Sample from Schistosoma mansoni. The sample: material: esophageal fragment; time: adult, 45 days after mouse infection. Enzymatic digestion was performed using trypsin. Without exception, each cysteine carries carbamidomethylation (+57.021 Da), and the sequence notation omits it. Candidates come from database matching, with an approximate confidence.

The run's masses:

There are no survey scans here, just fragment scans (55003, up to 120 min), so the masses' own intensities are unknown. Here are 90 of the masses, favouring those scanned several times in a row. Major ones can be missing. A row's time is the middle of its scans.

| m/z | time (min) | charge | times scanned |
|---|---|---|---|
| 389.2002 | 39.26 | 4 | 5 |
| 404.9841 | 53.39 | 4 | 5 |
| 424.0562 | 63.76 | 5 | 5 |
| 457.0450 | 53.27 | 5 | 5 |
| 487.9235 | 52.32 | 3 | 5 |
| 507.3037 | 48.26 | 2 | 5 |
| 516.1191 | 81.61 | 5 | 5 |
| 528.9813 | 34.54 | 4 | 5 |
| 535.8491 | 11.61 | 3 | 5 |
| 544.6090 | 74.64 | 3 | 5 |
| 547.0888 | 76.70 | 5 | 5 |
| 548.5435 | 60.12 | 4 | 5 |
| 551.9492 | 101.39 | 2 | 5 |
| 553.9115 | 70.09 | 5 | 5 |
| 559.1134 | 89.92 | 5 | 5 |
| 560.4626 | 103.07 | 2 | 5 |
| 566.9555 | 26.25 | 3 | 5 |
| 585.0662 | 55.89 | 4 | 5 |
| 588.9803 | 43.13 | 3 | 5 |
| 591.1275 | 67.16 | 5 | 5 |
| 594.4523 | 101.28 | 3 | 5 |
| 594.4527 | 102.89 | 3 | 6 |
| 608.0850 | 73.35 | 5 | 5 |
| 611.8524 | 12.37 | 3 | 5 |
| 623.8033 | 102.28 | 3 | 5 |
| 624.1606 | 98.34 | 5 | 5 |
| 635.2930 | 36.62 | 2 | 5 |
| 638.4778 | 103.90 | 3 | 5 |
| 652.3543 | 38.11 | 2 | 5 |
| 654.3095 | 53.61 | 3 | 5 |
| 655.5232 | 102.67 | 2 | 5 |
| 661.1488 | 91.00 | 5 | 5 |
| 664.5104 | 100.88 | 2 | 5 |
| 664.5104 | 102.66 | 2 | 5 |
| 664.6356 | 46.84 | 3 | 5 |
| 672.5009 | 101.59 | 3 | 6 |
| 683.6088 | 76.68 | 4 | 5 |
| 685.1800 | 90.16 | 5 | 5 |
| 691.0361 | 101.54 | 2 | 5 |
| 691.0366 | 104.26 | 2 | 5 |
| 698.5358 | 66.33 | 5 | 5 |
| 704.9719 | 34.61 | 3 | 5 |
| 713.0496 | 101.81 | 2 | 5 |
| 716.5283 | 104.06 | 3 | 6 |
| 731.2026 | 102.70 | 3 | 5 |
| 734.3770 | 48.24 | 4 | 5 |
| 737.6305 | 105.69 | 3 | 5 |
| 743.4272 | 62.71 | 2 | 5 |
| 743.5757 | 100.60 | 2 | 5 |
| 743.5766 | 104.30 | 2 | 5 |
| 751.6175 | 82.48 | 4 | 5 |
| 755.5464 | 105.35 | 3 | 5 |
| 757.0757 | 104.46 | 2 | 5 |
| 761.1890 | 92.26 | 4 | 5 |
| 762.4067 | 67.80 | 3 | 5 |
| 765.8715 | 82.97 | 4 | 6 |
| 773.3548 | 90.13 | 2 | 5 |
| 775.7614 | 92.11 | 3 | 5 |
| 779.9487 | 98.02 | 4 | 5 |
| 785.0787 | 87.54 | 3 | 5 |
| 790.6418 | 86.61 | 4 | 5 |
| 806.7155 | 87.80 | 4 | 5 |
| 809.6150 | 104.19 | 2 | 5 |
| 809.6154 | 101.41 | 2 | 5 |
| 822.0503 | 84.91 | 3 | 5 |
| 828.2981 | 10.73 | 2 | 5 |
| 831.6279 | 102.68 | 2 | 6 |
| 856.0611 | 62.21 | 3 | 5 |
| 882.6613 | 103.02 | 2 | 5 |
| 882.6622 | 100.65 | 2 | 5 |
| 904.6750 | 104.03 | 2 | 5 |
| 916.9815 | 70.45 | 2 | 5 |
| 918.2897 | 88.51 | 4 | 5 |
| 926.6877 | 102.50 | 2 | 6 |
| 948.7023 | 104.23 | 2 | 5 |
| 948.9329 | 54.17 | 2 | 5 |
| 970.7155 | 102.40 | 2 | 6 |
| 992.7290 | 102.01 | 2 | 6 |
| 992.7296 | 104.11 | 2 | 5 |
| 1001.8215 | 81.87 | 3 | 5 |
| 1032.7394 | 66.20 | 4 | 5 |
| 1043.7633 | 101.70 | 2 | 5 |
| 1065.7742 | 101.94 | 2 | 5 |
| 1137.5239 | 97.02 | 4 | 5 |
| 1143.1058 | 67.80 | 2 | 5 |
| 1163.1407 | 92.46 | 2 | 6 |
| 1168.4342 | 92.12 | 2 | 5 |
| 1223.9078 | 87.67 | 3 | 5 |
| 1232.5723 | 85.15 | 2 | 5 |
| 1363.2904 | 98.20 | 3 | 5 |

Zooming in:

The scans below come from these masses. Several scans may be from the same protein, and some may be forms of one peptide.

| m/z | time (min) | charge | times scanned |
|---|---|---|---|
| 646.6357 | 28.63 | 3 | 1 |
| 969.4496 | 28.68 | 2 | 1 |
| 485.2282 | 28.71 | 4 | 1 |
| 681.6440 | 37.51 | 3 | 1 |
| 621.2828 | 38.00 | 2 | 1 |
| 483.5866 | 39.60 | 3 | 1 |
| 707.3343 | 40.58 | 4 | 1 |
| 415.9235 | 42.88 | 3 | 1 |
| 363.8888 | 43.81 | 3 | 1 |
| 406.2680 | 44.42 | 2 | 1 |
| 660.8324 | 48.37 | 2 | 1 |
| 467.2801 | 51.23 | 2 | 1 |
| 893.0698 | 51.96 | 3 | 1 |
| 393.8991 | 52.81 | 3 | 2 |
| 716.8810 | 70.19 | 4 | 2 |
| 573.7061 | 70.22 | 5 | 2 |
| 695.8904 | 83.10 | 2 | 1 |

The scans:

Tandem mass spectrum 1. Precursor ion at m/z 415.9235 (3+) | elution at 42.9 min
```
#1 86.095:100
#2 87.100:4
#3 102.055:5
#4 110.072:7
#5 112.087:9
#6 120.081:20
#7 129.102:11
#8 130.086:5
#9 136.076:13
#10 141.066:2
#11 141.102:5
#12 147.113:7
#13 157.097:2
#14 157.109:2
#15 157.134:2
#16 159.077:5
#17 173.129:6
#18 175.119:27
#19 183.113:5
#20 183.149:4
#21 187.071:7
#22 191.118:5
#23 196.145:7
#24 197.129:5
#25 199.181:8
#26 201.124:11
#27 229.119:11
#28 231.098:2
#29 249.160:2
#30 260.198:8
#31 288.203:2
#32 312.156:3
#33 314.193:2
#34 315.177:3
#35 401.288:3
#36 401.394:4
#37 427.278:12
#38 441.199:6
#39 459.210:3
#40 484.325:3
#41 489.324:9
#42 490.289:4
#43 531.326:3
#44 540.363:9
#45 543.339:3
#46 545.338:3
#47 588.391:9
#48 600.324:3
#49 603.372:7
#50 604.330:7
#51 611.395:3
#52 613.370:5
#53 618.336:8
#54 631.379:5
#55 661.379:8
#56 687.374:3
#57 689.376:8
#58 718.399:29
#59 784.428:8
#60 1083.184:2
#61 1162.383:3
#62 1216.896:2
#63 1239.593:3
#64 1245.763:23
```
Peak annotations: 86.095 = Imm-L/I; 175.119 = y1+; 120.081 = Imm-F; 427.278 = y3-NH3+; 540.363 = y4-NH3+; 112.087 = Imm-R-NH3; 618.336 = b6+; 661.379 = a7+; 689.376 = b7+; 600.324 = b6-H2O+; 545.338 = y10++; 611.395 = y5-NH3+; 314.193 = y2-NH3+; 157.109 = y1-H2O+
Top candidate: RLFGGSALLRR
ID confidence: 90%

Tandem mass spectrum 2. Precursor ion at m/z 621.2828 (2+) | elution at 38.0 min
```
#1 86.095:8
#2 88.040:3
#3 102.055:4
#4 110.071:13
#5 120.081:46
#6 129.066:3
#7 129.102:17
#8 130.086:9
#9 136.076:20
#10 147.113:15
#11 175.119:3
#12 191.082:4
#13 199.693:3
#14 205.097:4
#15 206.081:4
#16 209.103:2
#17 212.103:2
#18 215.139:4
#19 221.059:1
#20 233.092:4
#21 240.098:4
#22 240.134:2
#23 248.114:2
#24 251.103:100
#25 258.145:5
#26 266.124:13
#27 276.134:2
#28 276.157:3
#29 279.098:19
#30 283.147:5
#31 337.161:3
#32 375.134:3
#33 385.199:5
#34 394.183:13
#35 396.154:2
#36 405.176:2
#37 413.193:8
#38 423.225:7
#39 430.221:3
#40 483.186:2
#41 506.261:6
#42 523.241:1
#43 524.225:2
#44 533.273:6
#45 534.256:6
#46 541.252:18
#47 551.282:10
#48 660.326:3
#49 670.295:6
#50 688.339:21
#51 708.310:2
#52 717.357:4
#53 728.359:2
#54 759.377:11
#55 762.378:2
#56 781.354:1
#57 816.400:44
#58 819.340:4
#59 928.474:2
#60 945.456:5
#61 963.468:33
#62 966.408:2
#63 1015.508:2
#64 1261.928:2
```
Peak annotations: 251.103 = a2+; 120.081 = Imm-F; 816.400 = y7+; 963.468 = y8+; 688.339 = y5+; 136.076 = Imm-Y; 279.098 = b2+; 129.102 = y1-H2O+; 147.113 = y1+; 110.071 = Imm-H; 266.124 = internal-HQ; 394.183 = internal-GAHQ; 759.377 = y6+; 551.282 = y4+; 130.086 = y1-NH3+; 413.193 = internal-HQF; 423.225 = y3+; 534.256 = y4-NH3+; 533.273 = y4-H2O+; 945.456 = y8-H2O+; 258.145 = y2-H2O+; 102.055 = Imm-E; 205.097 = internal-FG; 819.340 = b7+; 129.066 = internal-GA; 88.040 = a1+; 337.161 = internal-AHQ; 276.157 = y2+; 966.408 = b8+; 209.103 = internal-AH; 483.186 = b4+; 405.176 = internal-QFE; 276.134 = internal-QF
Top candidate: DYFGAHQFEK
ID confidence: 99%

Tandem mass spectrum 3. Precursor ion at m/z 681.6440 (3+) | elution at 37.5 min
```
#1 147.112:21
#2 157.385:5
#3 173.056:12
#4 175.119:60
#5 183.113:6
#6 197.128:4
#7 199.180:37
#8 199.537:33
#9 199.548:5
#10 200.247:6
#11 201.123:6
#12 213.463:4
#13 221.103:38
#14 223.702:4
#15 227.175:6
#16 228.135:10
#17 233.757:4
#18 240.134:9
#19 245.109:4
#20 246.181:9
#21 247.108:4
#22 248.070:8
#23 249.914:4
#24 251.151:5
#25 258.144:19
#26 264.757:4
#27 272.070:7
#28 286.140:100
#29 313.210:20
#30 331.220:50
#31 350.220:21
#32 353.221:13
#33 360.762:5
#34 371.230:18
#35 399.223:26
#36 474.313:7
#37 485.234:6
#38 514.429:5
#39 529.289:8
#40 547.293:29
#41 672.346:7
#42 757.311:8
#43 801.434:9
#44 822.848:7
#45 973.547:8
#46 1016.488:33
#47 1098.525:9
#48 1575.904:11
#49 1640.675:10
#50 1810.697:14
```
Peak annotations: 286.140 = b3+; 175.119 = y1+; 331.220 = y2+; 199.180 = internal-II-CO; 547.293 = y4+; 399.223 = b4+; 313.210 = y2-H2O+; 258.144 = a3+; 371.230 = a4+; 173.056 = b2+; 757.311 = y13-H2O++; 529.289 = y4-H2O+; 822.848 = y14++; 227.175 = internal-II
Top candidate: GDIIIDGGNSEYM[Oxidation]DTDRR
ID confidence: 90%

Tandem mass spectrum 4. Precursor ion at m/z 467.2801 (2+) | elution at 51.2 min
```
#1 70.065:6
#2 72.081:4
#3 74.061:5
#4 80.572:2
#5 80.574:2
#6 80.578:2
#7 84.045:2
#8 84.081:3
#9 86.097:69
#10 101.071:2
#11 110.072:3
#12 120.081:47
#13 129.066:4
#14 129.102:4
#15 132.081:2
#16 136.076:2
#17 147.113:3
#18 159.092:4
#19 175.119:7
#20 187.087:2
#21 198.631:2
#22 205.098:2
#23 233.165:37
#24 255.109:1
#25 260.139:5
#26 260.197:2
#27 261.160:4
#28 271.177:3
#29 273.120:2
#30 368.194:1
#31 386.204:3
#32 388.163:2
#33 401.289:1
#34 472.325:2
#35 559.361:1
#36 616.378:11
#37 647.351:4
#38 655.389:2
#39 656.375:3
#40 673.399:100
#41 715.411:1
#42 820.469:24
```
Peak annotations: 673.399 = y7+; 86.097 = Imm-L/I; 120.081 = Imm-F; 233.165 = a2+; 820.469 = y8+; 616.378 = y6+; 175.119 = y1+; 261.160 = b2+; 656.375 = y7-NH3+; 271.177 = y2-NH3+; 472.325 = y4+; 273.120 = internal-GGSA; 655.389 = y7-H2O+; 205.098 = internal-FG; 559.361 = y5+; 401.289 = y3+
Top candidate: LFGGSALLR
ID confidence: 99%

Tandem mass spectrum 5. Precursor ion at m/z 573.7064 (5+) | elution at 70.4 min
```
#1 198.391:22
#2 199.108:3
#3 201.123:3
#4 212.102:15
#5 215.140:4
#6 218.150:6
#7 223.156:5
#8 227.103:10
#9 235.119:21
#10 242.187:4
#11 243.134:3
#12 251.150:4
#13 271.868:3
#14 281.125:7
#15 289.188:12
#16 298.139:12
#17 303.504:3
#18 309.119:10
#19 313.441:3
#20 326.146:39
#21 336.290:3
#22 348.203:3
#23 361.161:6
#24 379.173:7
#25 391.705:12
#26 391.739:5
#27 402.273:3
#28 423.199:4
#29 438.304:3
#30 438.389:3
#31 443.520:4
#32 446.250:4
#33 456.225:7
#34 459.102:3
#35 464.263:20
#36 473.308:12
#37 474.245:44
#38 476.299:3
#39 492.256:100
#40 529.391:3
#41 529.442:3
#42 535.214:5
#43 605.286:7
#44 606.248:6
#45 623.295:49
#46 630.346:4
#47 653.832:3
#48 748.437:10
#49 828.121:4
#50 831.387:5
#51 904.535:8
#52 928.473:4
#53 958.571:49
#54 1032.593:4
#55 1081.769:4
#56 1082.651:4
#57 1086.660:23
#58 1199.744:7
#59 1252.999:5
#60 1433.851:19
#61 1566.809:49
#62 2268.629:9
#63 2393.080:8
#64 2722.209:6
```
Peak annotations: 492.256 = b5+; 958.571 = y9+; 623.295 = b6+; 474.245 = b5-H2O+; 326.146 = internal-PGGN; 1086.660 = y10+; 235.119 = internal-PH; 464.263 = a5+; 1433.851 = y13+; 212.102 = internal-NP; 298.139 = internal-PEA; 289.188 = y3+; 473.308 = y5+; 748.437 = y7+; 227.103 = internal-PE; 1199.744 = y11+; 605.286 = b6-H2O+; 379.173 = b4+; 218.150 = y2+; 361.161 = b4-H2O+; 223.156 = internal-HI-CO; 242.187 = internal-IK; 423.199 = internal-PGGNP; 251.150 = internal-HI; 476.299 = internal-PHIK; 348.203 = internal-PHI; 402.273 = y4+; 199.108 = internal-PE-CO; 201.123 = y2-NH3+
Top candidate: HGPSLMPGGNPEAWPHIKPIFQAIAAK
ID confidence: 90%

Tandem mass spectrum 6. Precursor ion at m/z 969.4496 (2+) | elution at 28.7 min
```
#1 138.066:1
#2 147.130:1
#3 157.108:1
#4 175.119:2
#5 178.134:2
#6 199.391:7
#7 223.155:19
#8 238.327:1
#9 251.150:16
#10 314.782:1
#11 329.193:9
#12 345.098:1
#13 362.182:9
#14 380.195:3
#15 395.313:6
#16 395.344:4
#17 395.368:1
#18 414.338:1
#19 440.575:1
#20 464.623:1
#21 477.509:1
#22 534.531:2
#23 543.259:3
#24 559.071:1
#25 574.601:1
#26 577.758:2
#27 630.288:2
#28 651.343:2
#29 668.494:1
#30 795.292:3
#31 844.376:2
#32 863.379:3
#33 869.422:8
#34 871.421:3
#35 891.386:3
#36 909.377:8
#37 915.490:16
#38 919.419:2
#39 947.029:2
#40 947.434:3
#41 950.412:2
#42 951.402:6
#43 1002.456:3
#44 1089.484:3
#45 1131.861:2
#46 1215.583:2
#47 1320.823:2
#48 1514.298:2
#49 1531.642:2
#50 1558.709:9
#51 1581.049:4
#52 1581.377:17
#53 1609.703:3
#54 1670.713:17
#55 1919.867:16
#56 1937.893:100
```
Peak annotations: 1937.893 = p+; 223.155 = a2+; 1670.713 = y15-NH3+; 251.150 = b2+; 329.193 = y3+; 362.182 = b3-H2O+; 1558.709 = y14+; 1002.456 = y9-NH3+; 1089.484 = y10-NH3+; 380.195 = b3+; 1609.703 = b14+; 543.259 = b4+; 844.376 = y15++; 175.119 = y1+; 919.419 = b8+; 630.288 = b5+; 157.108 = y1-H2O+
Top candidate: HIEYSTTSPYGCGRPGR
ID confidence: 90%

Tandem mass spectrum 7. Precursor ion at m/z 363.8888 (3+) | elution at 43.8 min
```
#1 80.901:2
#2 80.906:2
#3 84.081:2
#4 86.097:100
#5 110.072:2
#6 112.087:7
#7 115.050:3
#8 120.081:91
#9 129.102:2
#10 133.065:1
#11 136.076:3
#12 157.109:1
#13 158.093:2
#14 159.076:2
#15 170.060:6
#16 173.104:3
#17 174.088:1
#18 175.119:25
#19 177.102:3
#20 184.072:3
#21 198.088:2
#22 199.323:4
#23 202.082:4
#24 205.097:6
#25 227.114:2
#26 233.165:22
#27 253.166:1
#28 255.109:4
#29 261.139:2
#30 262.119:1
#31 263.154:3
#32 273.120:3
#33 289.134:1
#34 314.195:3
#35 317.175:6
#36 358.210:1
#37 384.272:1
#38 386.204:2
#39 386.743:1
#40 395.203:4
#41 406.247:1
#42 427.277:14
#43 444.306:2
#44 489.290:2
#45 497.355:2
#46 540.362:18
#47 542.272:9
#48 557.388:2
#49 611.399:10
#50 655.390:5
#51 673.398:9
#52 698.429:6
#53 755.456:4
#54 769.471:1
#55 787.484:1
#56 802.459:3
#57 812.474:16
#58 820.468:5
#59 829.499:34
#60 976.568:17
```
Compared with scan 4, this peptide measures about 156.10 Da heavier. The peaks in common include scan 4's y1+. Shifted by that mass: scan 4's y3+ to 557.388 (y4+ here), y7+ to 829.499 (y8+ here), y8+ to 976.568 (y9+ here).
Peak annotations: 86.097 = Imm-L/I; 120.081 = Imm-F; 829.499 = y8+; 175.119 = y1+; 233.165 = a2+; 540.362 = y4-NH3+; 976.568 = y9+; 812.474 = y8-NH3+; 427.277 = y3-NH3+; 611.399 = y5-NH3+; 112.087 = Imm-R-NH3; 698.429 = y6-NH3+; 205.097 = internal-FG; 755.456 = y7-NH3+; 202.082 = internal-GGS; 177.102 = internal-FG-CO; 314.195 = y2-NH3+; 273.120 = internal-GGSA; 115.050 = internal-GG; 184.072 = internal-GGS-H2O; 158.093 = y1-NH3+; 557.388 = y4+; 159.076 = internal-SA; 444.306 = y3+; 358.210 = p-NH3+++; 262.119 = internal-FGG; 386.743 = y7++; 406.247 = y8-H2O++; 157.109 = y1-H2O+
Top candidate: LFGGSALLRR
ID confidence: 99%

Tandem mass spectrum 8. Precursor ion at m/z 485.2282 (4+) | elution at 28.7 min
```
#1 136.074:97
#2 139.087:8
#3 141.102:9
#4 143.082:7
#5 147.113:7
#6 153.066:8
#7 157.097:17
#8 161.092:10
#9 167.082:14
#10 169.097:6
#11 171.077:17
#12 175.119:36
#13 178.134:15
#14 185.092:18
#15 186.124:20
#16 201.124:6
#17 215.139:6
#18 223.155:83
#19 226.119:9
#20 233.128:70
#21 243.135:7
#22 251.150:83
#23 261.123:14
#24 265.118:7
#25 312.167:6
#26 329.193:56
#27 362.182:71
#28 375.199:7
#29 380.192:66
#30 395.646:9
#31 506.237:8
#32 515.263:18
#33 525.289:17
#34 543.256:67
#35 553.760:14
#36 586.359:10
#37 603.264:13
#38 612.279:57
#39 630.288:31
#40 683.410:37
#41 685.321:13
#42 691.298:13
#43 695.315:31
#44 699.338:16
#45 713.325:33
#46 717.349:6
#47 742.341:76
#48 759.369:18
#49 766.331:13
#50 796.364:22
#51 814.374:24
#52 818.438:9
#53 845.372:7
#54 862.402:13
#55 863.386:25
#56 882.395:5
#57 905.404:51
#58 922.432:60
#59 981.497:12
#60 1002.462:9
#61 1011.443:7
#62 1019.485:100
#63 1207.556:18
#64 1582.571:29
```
The same neutral mass as scan 6, at another charge and at about the same time. The peaks in common include that scan's b2+, b3+, b4+, b5+, y1+ and y3+.
Peak annotations: 1019.485 = y9+; 136.074 = Imm-Y; 223.155 = a2+; 251.150 = b2+; 742.341 = y7-NH3+; 362.182 = b3-H2O+; 233.128 = internal-PY-CO; 543.256 = b4+; 380.192 = b3+; 922.432 = y8+; 612.279 = b5-H2O+; 329.193 = y3+; 905.404 = y8-NH3+; 175.119 = y1+; 713.325 = b6-H2O+; 630.288 = b5+; 814.374 = b7-H2O+; 1207.556 = y11+; 515.263 = a4+; 185.092 = internal-SP; 759.369 = y7+; 157.097 = internal-SP-CO; 525.289 = y5-NH3+; 553.760 = y10++; 167.082 = internal-SP-H2O; 261.123 = internal-PY; 691.298 = internal-PYGCGR; 685.321 = y6-NH3+; 1002.462 = y9-NH3+; 243.135 = internal-IE; 845.372 = b15-NH3++; 312.167 = y3-NH3+; 215.139 = internal-IE-CO; 882.395 = b16++
Top candidate: HIEYSTTSPYGCGRPGR
ID confidence: 99%

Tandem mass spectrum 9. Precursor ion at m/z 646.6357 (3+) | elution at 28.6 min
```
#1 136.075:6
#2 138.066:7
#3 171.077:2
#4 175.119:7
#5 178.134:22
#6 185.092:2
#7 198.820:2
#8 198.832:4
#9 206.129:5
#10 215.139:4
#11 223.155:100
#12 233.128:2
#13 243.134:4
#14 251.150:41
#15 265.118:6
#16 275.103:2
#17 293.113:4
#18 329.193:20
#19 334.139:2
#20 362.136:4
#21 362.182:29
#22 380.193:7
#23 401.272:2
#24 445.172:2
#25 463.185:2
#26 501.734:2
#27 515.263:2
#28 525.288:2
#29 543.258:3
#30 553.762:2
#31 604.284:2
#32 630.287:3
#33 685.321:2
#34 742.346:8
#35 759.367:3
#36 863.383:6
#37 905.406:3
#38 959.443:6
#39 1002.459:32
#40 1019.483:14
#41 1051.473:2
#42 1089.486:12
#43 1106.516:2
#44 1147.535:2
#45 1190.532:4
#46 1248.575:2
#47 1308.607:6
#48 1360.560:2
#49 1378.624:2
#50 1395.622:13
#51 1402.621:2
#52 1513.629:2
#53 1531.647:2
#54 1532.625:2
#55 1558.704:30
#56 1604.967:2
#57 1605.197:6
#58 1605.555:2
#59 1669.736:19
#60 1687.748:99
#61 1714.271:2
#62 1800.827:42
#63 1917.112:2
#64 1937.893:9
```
Same neutral mass as scan 6, at another charge and at about the same time. Shared peaks include scan 6's b2+, b3+, b4+, b5+, y1+, y3+ and y14+.
Peak annotations: 223.155 = a2+; 1687.748 = y15+; 1800.827 = y16+; 251.150 = b2+; 1002.459 = y9-NH3+; 1558.704 = y14+; 362.182 = b3-H2O+; 329.193 = y3+; 1669.736 = y15-H2O+; 1019.483 = y9+; 1089.486 = y10-NH3+; 1937.893 = p+; 742.346 = y7-NH3+; 380.193 = b3+; 175.119 = y1+; 265.118 = internal-EY-CO; 136.075 = Imm-Y; 1308.607 = y12+; 243.134 = internal-IE; 215.139 = internal-IE-CO; 293.113 = internal-EY; 1190.532 = y11-NH3+; 543.258 = b4+; 905.406 = y8-NH3+; 630.287 = b5+; 759.367 = y7+; 525.288 = y5-NH3+; 1378.624 = y13-NH3+; 604.284 = y11++; 685.321 = y6-NH3+; 515.263 = a4+; 1106.516 = y10+; 185.092 = internal-SP; 553.762 = y10++; 275.103 = internal-EY-H2O; 501.734 = y9-NH3++
Top candidate: HIEYSTTSPYGCGRPGR
ID confidence: 99%

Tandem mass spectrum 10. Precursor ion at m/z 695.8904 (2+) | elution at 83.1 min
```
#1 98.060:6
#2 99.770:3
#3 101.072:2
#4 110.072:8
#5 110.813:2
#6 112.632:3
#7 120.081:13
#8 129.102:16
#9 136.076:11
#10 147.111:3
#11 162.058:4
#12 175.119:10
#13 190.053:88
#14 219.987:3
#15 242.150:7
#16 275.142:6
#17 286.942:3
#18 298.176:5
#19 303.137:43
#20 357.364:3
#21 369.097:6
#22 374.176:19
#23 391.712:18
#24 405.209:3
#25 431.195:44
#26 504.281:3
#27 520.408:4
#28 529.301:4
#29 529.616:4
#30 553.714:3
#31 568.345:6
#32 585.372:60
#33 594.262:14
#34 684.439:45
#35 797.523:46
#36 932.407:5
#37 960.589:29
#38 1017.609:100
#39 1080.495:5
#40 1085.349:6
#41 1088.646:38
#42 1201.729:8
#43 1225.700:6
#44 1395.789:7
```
Peak annotations: 1017.609 = y9+; 190.053 = b1+; 585.372 = y5+; 797.523 = y7+; 684.439 = y6+; 431.195 = b4+; 303.137 = b2+; 1088.646 = y10+; 960.589 = y8+; 374.176 = b3+; 594.262 = b5+; 136.076 = Imm-Y; 175.119 = y1+; 1201.729 = y11+; 242.150 = internal-LAG; 275.142 = a2+; 568.345 = y5-NH3+; 298.176 = internal-PSL; 162.058 = a1+
Top candidate: [Acetyl]-M[Oxidation]LAGYLVPSLIR
ID confidence: 99%

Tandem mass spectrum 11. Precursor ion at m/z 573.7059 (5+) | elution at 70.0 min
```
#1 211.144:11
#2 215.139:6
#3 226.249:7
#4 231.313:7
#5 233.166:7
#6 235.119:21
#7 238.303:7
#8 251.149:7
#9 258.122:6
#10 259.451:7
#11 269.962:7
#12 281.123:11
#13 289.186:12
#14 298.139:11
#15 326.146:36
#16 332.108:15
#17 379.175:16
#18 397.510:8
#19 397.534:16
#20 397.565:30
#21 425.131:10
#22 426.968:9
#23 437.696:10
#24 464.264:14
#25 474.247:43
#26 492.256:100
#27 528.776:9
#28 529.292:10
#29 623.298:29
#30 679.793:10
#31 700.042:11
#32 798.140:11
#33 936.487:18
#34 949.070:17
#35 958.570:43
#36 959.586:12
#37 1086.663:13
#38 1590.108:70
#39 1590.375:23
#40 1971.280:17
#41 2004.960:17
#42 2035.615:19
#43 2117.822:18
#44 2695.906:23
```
Same precursor as scan 5 and at about the same time. Shared peaks include that scan's b4+, b5+, b6+, y3+, y9+ and y10+.
Peak annotations: 492.256 = b5+; 474.247 = b5-H2O+; 958.570 = y9+; 326.146 = internal-PGGN; 623.298 = b6+; 379.175 = b4+; 464.264 = a5+; 1086.663 = y10+; 289.186 = y3+; 298.139 = internal-PEA
Top candidate: HGPSLMPGGNPEAWPHIKPIFQAIAAK
ID confidence: 60%

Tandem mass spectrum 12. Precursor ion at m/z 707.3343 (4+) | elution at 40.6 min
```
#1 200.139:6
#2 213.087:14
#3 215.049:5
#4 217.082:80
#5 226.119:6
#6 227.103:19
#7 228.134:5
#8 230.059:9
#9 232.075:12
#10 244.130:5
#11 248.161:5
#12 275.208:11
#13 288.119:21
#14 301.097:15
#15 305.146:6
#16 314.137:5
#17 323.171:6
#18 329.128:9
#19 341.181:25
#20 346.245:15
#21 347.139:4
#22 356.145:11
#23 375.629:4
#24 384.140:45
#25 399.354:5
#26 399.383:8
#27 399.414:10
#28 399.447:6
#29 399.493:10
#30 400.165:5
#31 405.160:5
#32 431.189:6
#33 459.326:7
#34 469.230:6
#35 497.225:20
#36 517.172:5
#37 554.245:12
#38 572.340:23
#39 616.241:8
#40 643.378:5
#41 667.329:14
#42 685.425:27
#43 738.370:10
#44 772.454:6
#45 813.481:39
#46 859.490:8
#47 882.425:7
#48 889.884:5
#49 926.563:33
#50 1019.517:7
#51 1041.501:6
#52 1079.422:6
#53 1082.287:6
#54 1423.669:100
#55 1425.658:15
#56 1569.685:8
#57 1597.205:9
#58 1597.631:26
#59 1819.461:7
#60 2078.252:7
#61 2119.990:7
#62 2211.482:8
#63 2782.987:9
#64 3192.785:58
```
Peak annotations: 1423.669 = y12+; 217.082 = b2+; 685.425 = y6+; 341.181 = internal-PDK; 288.119 = b3+; 346.245 = y3+; 275.208 = y2+; 329.128 = internal-CSV-H2O; 616.241 = b6-H2O+; 859.490 = y8+; 882.425 = y15++; 1019.517 = y9+; 459.326 = y4+; 772.454 = y7+; 314.137 = internal-TPD; 517.172 = b5-H2O+; 405.160 = internal-PFC; 347.139 = internal-CSV
Top candidate: SEACSVLNTTPDKPFCCSSPEIAKK
ID confidence: 90%

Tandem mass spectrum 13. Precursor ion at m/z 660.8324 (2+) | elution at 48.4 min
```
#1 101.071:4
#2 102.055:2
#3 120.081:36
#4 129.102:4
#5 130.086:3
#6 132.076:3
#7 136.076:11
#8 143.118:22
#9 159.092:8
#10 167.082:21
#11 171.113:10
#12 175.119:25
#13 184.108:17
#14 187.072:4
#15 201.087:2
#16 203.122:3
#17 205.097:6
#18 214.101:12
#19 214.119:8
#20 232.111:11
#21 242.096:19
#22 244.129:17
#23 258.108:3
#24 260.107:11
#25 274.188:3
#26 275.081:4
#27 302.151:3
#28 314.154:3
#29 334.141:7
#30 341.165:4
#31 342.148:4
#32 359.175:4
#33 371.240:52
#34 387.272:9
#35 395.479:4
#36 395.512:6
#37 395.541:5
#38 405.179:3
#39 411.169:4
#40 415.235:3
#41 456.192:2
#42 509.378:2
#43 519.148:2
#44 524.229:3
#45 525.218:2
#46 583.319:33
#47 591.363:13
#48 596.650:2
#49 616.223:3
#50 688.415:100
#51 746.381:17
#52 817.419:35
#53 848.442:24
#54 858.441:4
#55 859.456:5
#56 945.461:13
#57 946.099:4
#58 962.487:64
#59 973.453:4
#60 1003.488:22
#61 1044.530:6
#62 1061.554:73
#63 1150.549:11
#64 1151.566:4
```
Peak annotations: 688.415 = y6+; 1061.554 = y9+; 962.487 = y8+; 120.081 = Imm-F; 175.119 = y1+; 848.442 = y7+; 242.096 = b2-H2O+; 591.363 = y5+; 945.461 = y8-NH3+; 232.111 = a2+; 260.107 = b2+; 387.272 = y3+; 214.119 = internal-VN; 205.097 = internal-GF; 1044.530 = y9-NH3+; 275.081 = internal-NC; 341.165 = b3-H2O+; 342.148 = b3-NH3+; 101.071 = a1+; 359.175 = b3+; 302.151 = internal-PGF; 415.235 = internal-PGFL; 274.188 = y2+; 616.223 = b5-NH3+; 456.192 = b4-NH3+
Top candidate: QMVNCPGFLVR
ID confidence: 99%

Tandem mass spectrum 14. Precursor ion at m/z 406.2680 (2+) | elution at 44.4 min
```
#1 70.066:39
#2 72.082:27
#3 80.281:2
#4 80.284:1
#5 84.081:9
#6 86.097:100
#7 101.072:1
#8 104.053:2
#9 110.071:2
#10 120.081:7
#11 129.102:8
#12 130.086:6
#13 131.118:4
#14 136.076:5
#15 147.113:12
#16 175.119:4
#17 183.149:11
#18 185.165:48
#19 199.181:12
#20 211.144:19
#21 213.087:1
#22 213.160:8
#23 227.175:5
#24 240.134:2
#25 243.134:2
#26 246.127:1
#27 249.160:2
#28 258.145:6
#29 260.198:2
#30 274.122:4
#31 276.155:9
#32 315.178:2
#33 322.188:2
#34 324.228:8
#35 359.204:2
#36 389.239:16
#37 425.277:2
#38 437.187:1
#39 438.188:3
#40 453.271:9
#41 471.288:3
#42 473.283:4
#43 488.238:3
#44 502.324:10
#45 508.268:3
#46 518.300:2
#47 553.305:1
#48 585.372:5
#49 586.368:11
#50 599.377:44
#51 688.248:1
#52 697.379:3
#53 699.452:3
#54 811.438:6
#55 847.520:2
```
Peak annotations: 86.097 = Imm-L/I; 185.165 = a2+; 599.377 = y5+; 70.066 = Imm-P; 72.082 = Imm-V; 211.144 = internal-PL; 389.239 = y3+; 147.113 = y1+; 199.181 = internal-LL-CO; 183.149 = internal-PL-CO; 502.324 = y4+; 84.081 = Imm-K-NH3; 276.155 = y2+; 453.271 = internal-PLLE; 324.228 = internal-PLL; 129.102 = y1-H2O+; 213.160 = b2+; 258.145 = y2-H2O+; 130.086 = y1-NH3+; 227.175 = internal-LL; 243.134 = internal-LE
Top candidate: LVPLLEK
ID confidence: 99%

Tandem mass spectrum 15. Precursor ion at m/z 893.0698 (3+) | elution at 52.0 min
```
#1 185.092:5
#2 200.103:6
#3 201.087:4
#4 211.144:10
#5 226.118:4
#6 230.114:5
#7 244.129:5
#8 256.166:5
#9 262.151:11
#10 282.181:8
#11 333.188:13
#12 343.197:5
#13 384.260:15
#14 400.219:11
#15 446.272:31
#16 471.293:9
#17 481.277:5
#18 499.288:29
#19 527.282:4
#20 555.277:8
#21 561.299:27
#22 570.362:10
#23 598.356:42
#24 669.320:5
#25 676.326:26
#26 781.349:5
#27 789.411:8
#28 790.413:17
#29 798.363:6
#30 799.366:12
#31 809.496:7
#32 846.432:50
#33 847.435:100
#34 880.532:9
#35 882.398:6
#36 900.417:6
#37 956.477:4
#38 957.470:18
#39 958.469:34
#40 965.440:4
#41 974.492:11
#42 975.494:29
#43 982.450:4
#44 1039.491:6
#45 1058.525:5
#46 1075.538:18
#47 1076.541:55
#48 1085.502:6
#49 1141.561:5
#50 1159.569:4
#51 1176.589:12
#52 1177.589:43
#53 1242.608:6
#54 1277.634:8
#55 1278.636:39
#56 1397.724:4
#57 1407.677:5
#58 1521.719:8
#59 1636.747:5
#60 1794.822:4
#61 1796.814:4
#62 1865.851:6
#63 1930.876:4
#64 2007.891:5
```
Peak annotations: 200.103 = y2-H2O+; 1865.851 = b18+; 882.398 = y9-NH3+; 2007.891 = b20+; 201.087 = y2-NH3+
Top candidate: TDNPGTFVHVDWTGHGGSAASTTYQA
ID confidence: 60%

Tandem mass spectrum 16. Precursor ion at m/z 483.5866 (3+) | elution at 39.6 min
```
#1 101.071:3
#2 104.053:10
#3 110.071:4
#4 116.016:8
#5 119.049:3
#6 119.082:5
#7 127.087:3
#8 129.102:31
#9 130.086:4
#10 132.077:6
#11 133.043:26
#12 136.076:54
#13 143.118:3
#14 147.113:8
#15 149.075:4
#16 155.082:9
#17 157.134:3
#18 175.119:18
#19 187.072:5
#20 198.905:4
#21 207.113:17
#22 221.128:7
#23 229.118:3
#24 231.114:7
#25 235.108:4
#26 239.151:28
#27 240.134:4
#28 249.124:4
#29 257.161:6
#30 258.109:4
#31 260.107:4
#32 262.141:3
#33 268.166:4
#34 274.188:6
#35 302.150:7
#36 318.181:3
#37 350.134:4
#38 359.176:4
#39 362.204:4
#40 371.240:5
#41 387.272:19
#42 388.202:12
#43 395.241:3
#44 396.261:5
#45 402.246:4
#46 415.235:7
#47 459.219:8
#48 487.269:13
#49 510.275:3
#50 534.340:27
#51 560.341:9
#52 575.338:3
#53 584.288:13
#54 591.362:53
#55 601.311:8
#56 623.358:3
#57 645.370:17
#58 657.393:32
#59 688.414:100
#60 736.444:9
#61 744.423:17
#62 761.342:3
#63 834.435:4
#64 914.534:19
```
Relative to scan 13, this peptide measures about 128.09 Da heavier. The peaks in common include scan 13's y1+, y2+, y3+, y5+ and y6+. Moved by the same mass: that scan's b2+ to 388.202 (b3+ here), b3+ to 487.269 (b4+ here).
Peak annotations: 688.414 = y6+; 591.362 = y5+; 239.151 = b2-H2O+; 534.340 = y4+; 133.043 = Imm-C(cam); 387.272 = y3+; 175.119 = y1+; 487.269 = b4+; 584.288 = b5-NH3+; 388.202 = b3+; 104.053 = Imm-M; 155.082 = internal-PG; 601.311 = b5+; 302.150 = internal-PGF; 415.235 = internal-PGFL; 257.161 = b2+; 274.188 = y2+; 260.107 = internal-QM; 240.134 = b2-NH3+; 359.176 = internal-QMV; 127.087 = internal-PG-CO; 101.071 = Imm-Q; 318.181 = internal-GFL; 761.342 = b6+
Top candidate: KQMVNCPGFLVR
ID confidence: 99%

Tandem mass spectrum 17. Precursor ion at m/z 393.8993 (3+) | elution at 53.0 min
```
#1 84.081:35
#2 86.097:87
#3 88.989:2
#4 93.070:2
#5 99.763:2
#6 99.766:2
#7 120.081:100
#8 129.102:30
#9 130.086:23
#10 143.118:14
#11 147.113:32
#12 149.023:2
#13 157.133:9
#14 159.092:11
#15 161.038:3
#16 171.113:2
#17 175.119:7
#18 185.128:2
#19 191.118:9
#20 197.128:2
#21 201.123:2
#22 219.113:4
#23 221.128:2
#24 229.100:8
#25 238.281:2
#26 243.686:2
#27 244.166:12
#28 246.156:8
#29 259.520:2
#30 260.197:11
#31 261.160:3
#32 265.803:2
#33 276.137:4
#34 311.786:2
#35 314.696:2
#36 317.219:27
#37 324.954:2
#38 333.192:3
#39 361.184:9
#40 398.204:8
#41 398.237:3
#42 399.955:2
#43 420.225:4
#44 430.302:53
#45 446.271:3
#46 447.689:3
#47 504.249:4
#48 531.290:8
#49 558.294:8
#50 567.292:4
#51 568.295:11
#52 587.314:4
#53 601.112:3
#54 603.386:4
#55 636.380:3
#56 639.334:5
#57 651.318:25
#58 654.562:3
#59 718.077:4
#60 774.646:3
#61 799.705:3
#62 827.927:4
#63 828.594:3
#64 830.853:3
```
Peak annotations: 120.081 = Imm-F; 86.097 = Imm-L/I; 430.302 = y4+; 84.081 = Imm-K-NH3; 147.113 = y1+; 129.102 = y1-H2O+; 317.219 = y3+; 651.318 = b5+; 130.086 = y1-NH3+; 143.118 = internal-LG-CO; 260.197 = y2+; 276.137 = b2+; 504.249 = b4+; 171.113 = internal-LG
Top candidate: M[Oxidation]KLDFVLGLK
ID confidence: 99%

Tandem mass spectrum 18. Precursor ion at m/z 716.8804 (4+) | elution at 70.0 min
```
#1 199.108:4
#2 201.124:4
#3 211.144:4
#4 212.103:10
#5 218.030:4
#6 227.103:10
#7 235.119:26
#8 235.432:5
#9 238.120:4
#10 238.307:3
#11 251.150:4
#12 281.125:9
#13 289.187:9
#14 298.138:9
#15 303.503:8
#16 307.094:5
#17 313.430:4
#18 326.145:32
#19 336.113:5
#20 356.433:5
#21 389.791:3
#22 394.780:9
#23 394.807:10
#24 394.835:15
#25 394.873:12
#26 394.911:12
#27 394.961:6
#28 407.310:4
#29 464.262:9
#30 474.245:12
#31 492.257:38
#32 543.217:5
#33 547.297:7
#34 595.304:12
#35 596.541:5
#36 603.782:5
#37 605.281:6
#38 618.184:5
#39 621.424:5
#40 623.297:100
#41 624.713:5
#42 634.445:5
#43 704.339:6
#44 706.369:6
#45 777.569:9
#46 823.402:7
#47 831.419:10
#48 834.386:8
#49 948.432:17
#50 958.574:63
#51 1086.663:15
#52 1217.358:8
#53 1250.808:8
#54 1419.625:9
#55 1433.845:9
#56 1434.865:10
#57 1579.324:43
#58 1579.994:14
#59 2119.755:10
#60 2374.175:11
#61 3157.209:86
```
Same neutral mass as scan 5, at another charge and at about the same time. The peaks in common include scan 5's b5+, b6+, y3+, y9+, y10+ and y13+.
Peak annotations: 623.297 = b6+; 958.574 = y9+; 492.257 = b5+; 326.145 = internal-PGGN; 948.432 = b10+; 1086.663 = y10+; 474.245 = b5-H2O+; 595.304 = a6+; 2374.175 = b22-H2O+; 212.103 = internal-PGG; 1433.845 = y13+; 464.262 = a5+; 298.138 = internal-PEA; 289.187 = y3+; 834.386 = b9+; 706.369 = b20+++; 605.281 = b6-H2O+; 201.124 = y2-NH3+
Top candidate: HGPSLMPGGNPEAWPHIKPIFQAIAAK
ID confidence: 90%

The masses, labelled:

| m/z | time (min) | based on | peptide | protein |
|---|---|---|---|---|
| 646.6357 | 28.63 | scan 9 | HIEYSTTSPYGCGRPGR | Small ribosomal subunit protein uS4 (G4VTQ8) |
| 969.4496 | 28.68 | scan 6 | HIEYSTTSPYGCGRPGR | Small ribosomal subunit protein uS4 (G4VTQ8) |
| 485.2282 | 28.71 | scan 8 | HIEYSTTSPYGCGRPGR | Small ribosomal subunit protein uS4 (G4VTQ8) |
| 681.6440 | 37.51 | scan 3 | GDIIIDGGNSEYM[Oxidation]DTDRR | 6-phosphogluconate dehydrogenase, decarboxylating (A0A5K4F8U0) |
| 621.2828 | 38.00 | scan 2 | DYFGAHQFEK | 6-phosphogluconate dehydrogenase, decarboxylating (A0A5K4F8U0) |
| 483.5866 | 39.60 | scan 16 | KQMVNCPGFLVR | Small ribosomal subunit protein uS4 (G4VTQ8) |
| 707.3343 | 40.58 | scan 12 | SEACSVLNTTPDKPFCCSSPEIAKK | 6-phosphogluconate dehydrogenase, decarboxylating (A0A5K4F8U0) |
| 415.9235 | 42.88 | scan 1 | RLFGGSALLRR | Small ribosomal subunit protein uS4 (G4VTQ8) |
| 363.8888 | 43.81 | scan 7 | LFGGSALLRR | Small ribosomal subunit protein uS4 (G4VTQ8) |
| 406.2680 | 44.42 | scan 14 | LVPLLEK | 6-phosphogluconate dehydrogenase, decarboxylating (A0A5K4F8U0) |
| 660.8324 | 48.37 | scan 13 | QMVNCPGFLVR | Small ribosomal subunit protein uS4 (G4VTQ8) |
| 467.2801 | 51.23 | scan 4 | LFGGSALLR | Small ribosomal subunit protein uS4 (G4VTQ8) |
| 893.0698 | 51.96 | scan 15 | TDNPGTFVHVDWTGHGGSAASTTYQA (uncertain) | 6-phosphogluconate dehydrogenase, decarboxylating (A0A5K4F8U0), if the peptide is right |
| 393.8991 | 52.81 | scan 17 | M[Oxidation]KLDFVLGLK | Small ribosomal subunit protein uS4 (G4VTQ8) |
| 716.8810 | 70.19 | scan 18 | HGPSLMPGGNPEAWPHIKPIFQAIAAK | 6-phosphogluconate dehydrogenase, decarboxylating (A0A5K4F8U0) |
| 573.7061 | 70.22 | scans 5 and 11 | HGPSLMPGGNPEAWPHIKPIFQAIAAK | 6-phosphogluconate dehydrogenase, decarboxylating (A0A5K4F8U0) |
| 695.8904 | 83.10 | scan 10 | [Acetyl]-M[Oxidation]LAGYLVPSLIR | 6-phosphogluconate dehydrogenase, decarboxylating (A0A5K4F8U0) |

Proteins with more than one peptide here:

- Scans 1, 4, 6, 7, 8, 9, 13, 16 and 17: 7 peptides of Small ribosomal subunit protein uS4 (G4VTQ8). These scans cover residues 69-79, 91-100, 138-149 and 155-171 of its 192 residues.
- Scans 2, 3, 5, 10, 12, 14 and 18: 6 peptides of 6-phosphogluconate dehydrogenase, decarboxylating (A0A5K4F8U0). These scans cover residues 1-12, 102-126, 151-177, 312-336 and 466-475 of its 501 residues. Scans 11 and 15 may belong here too.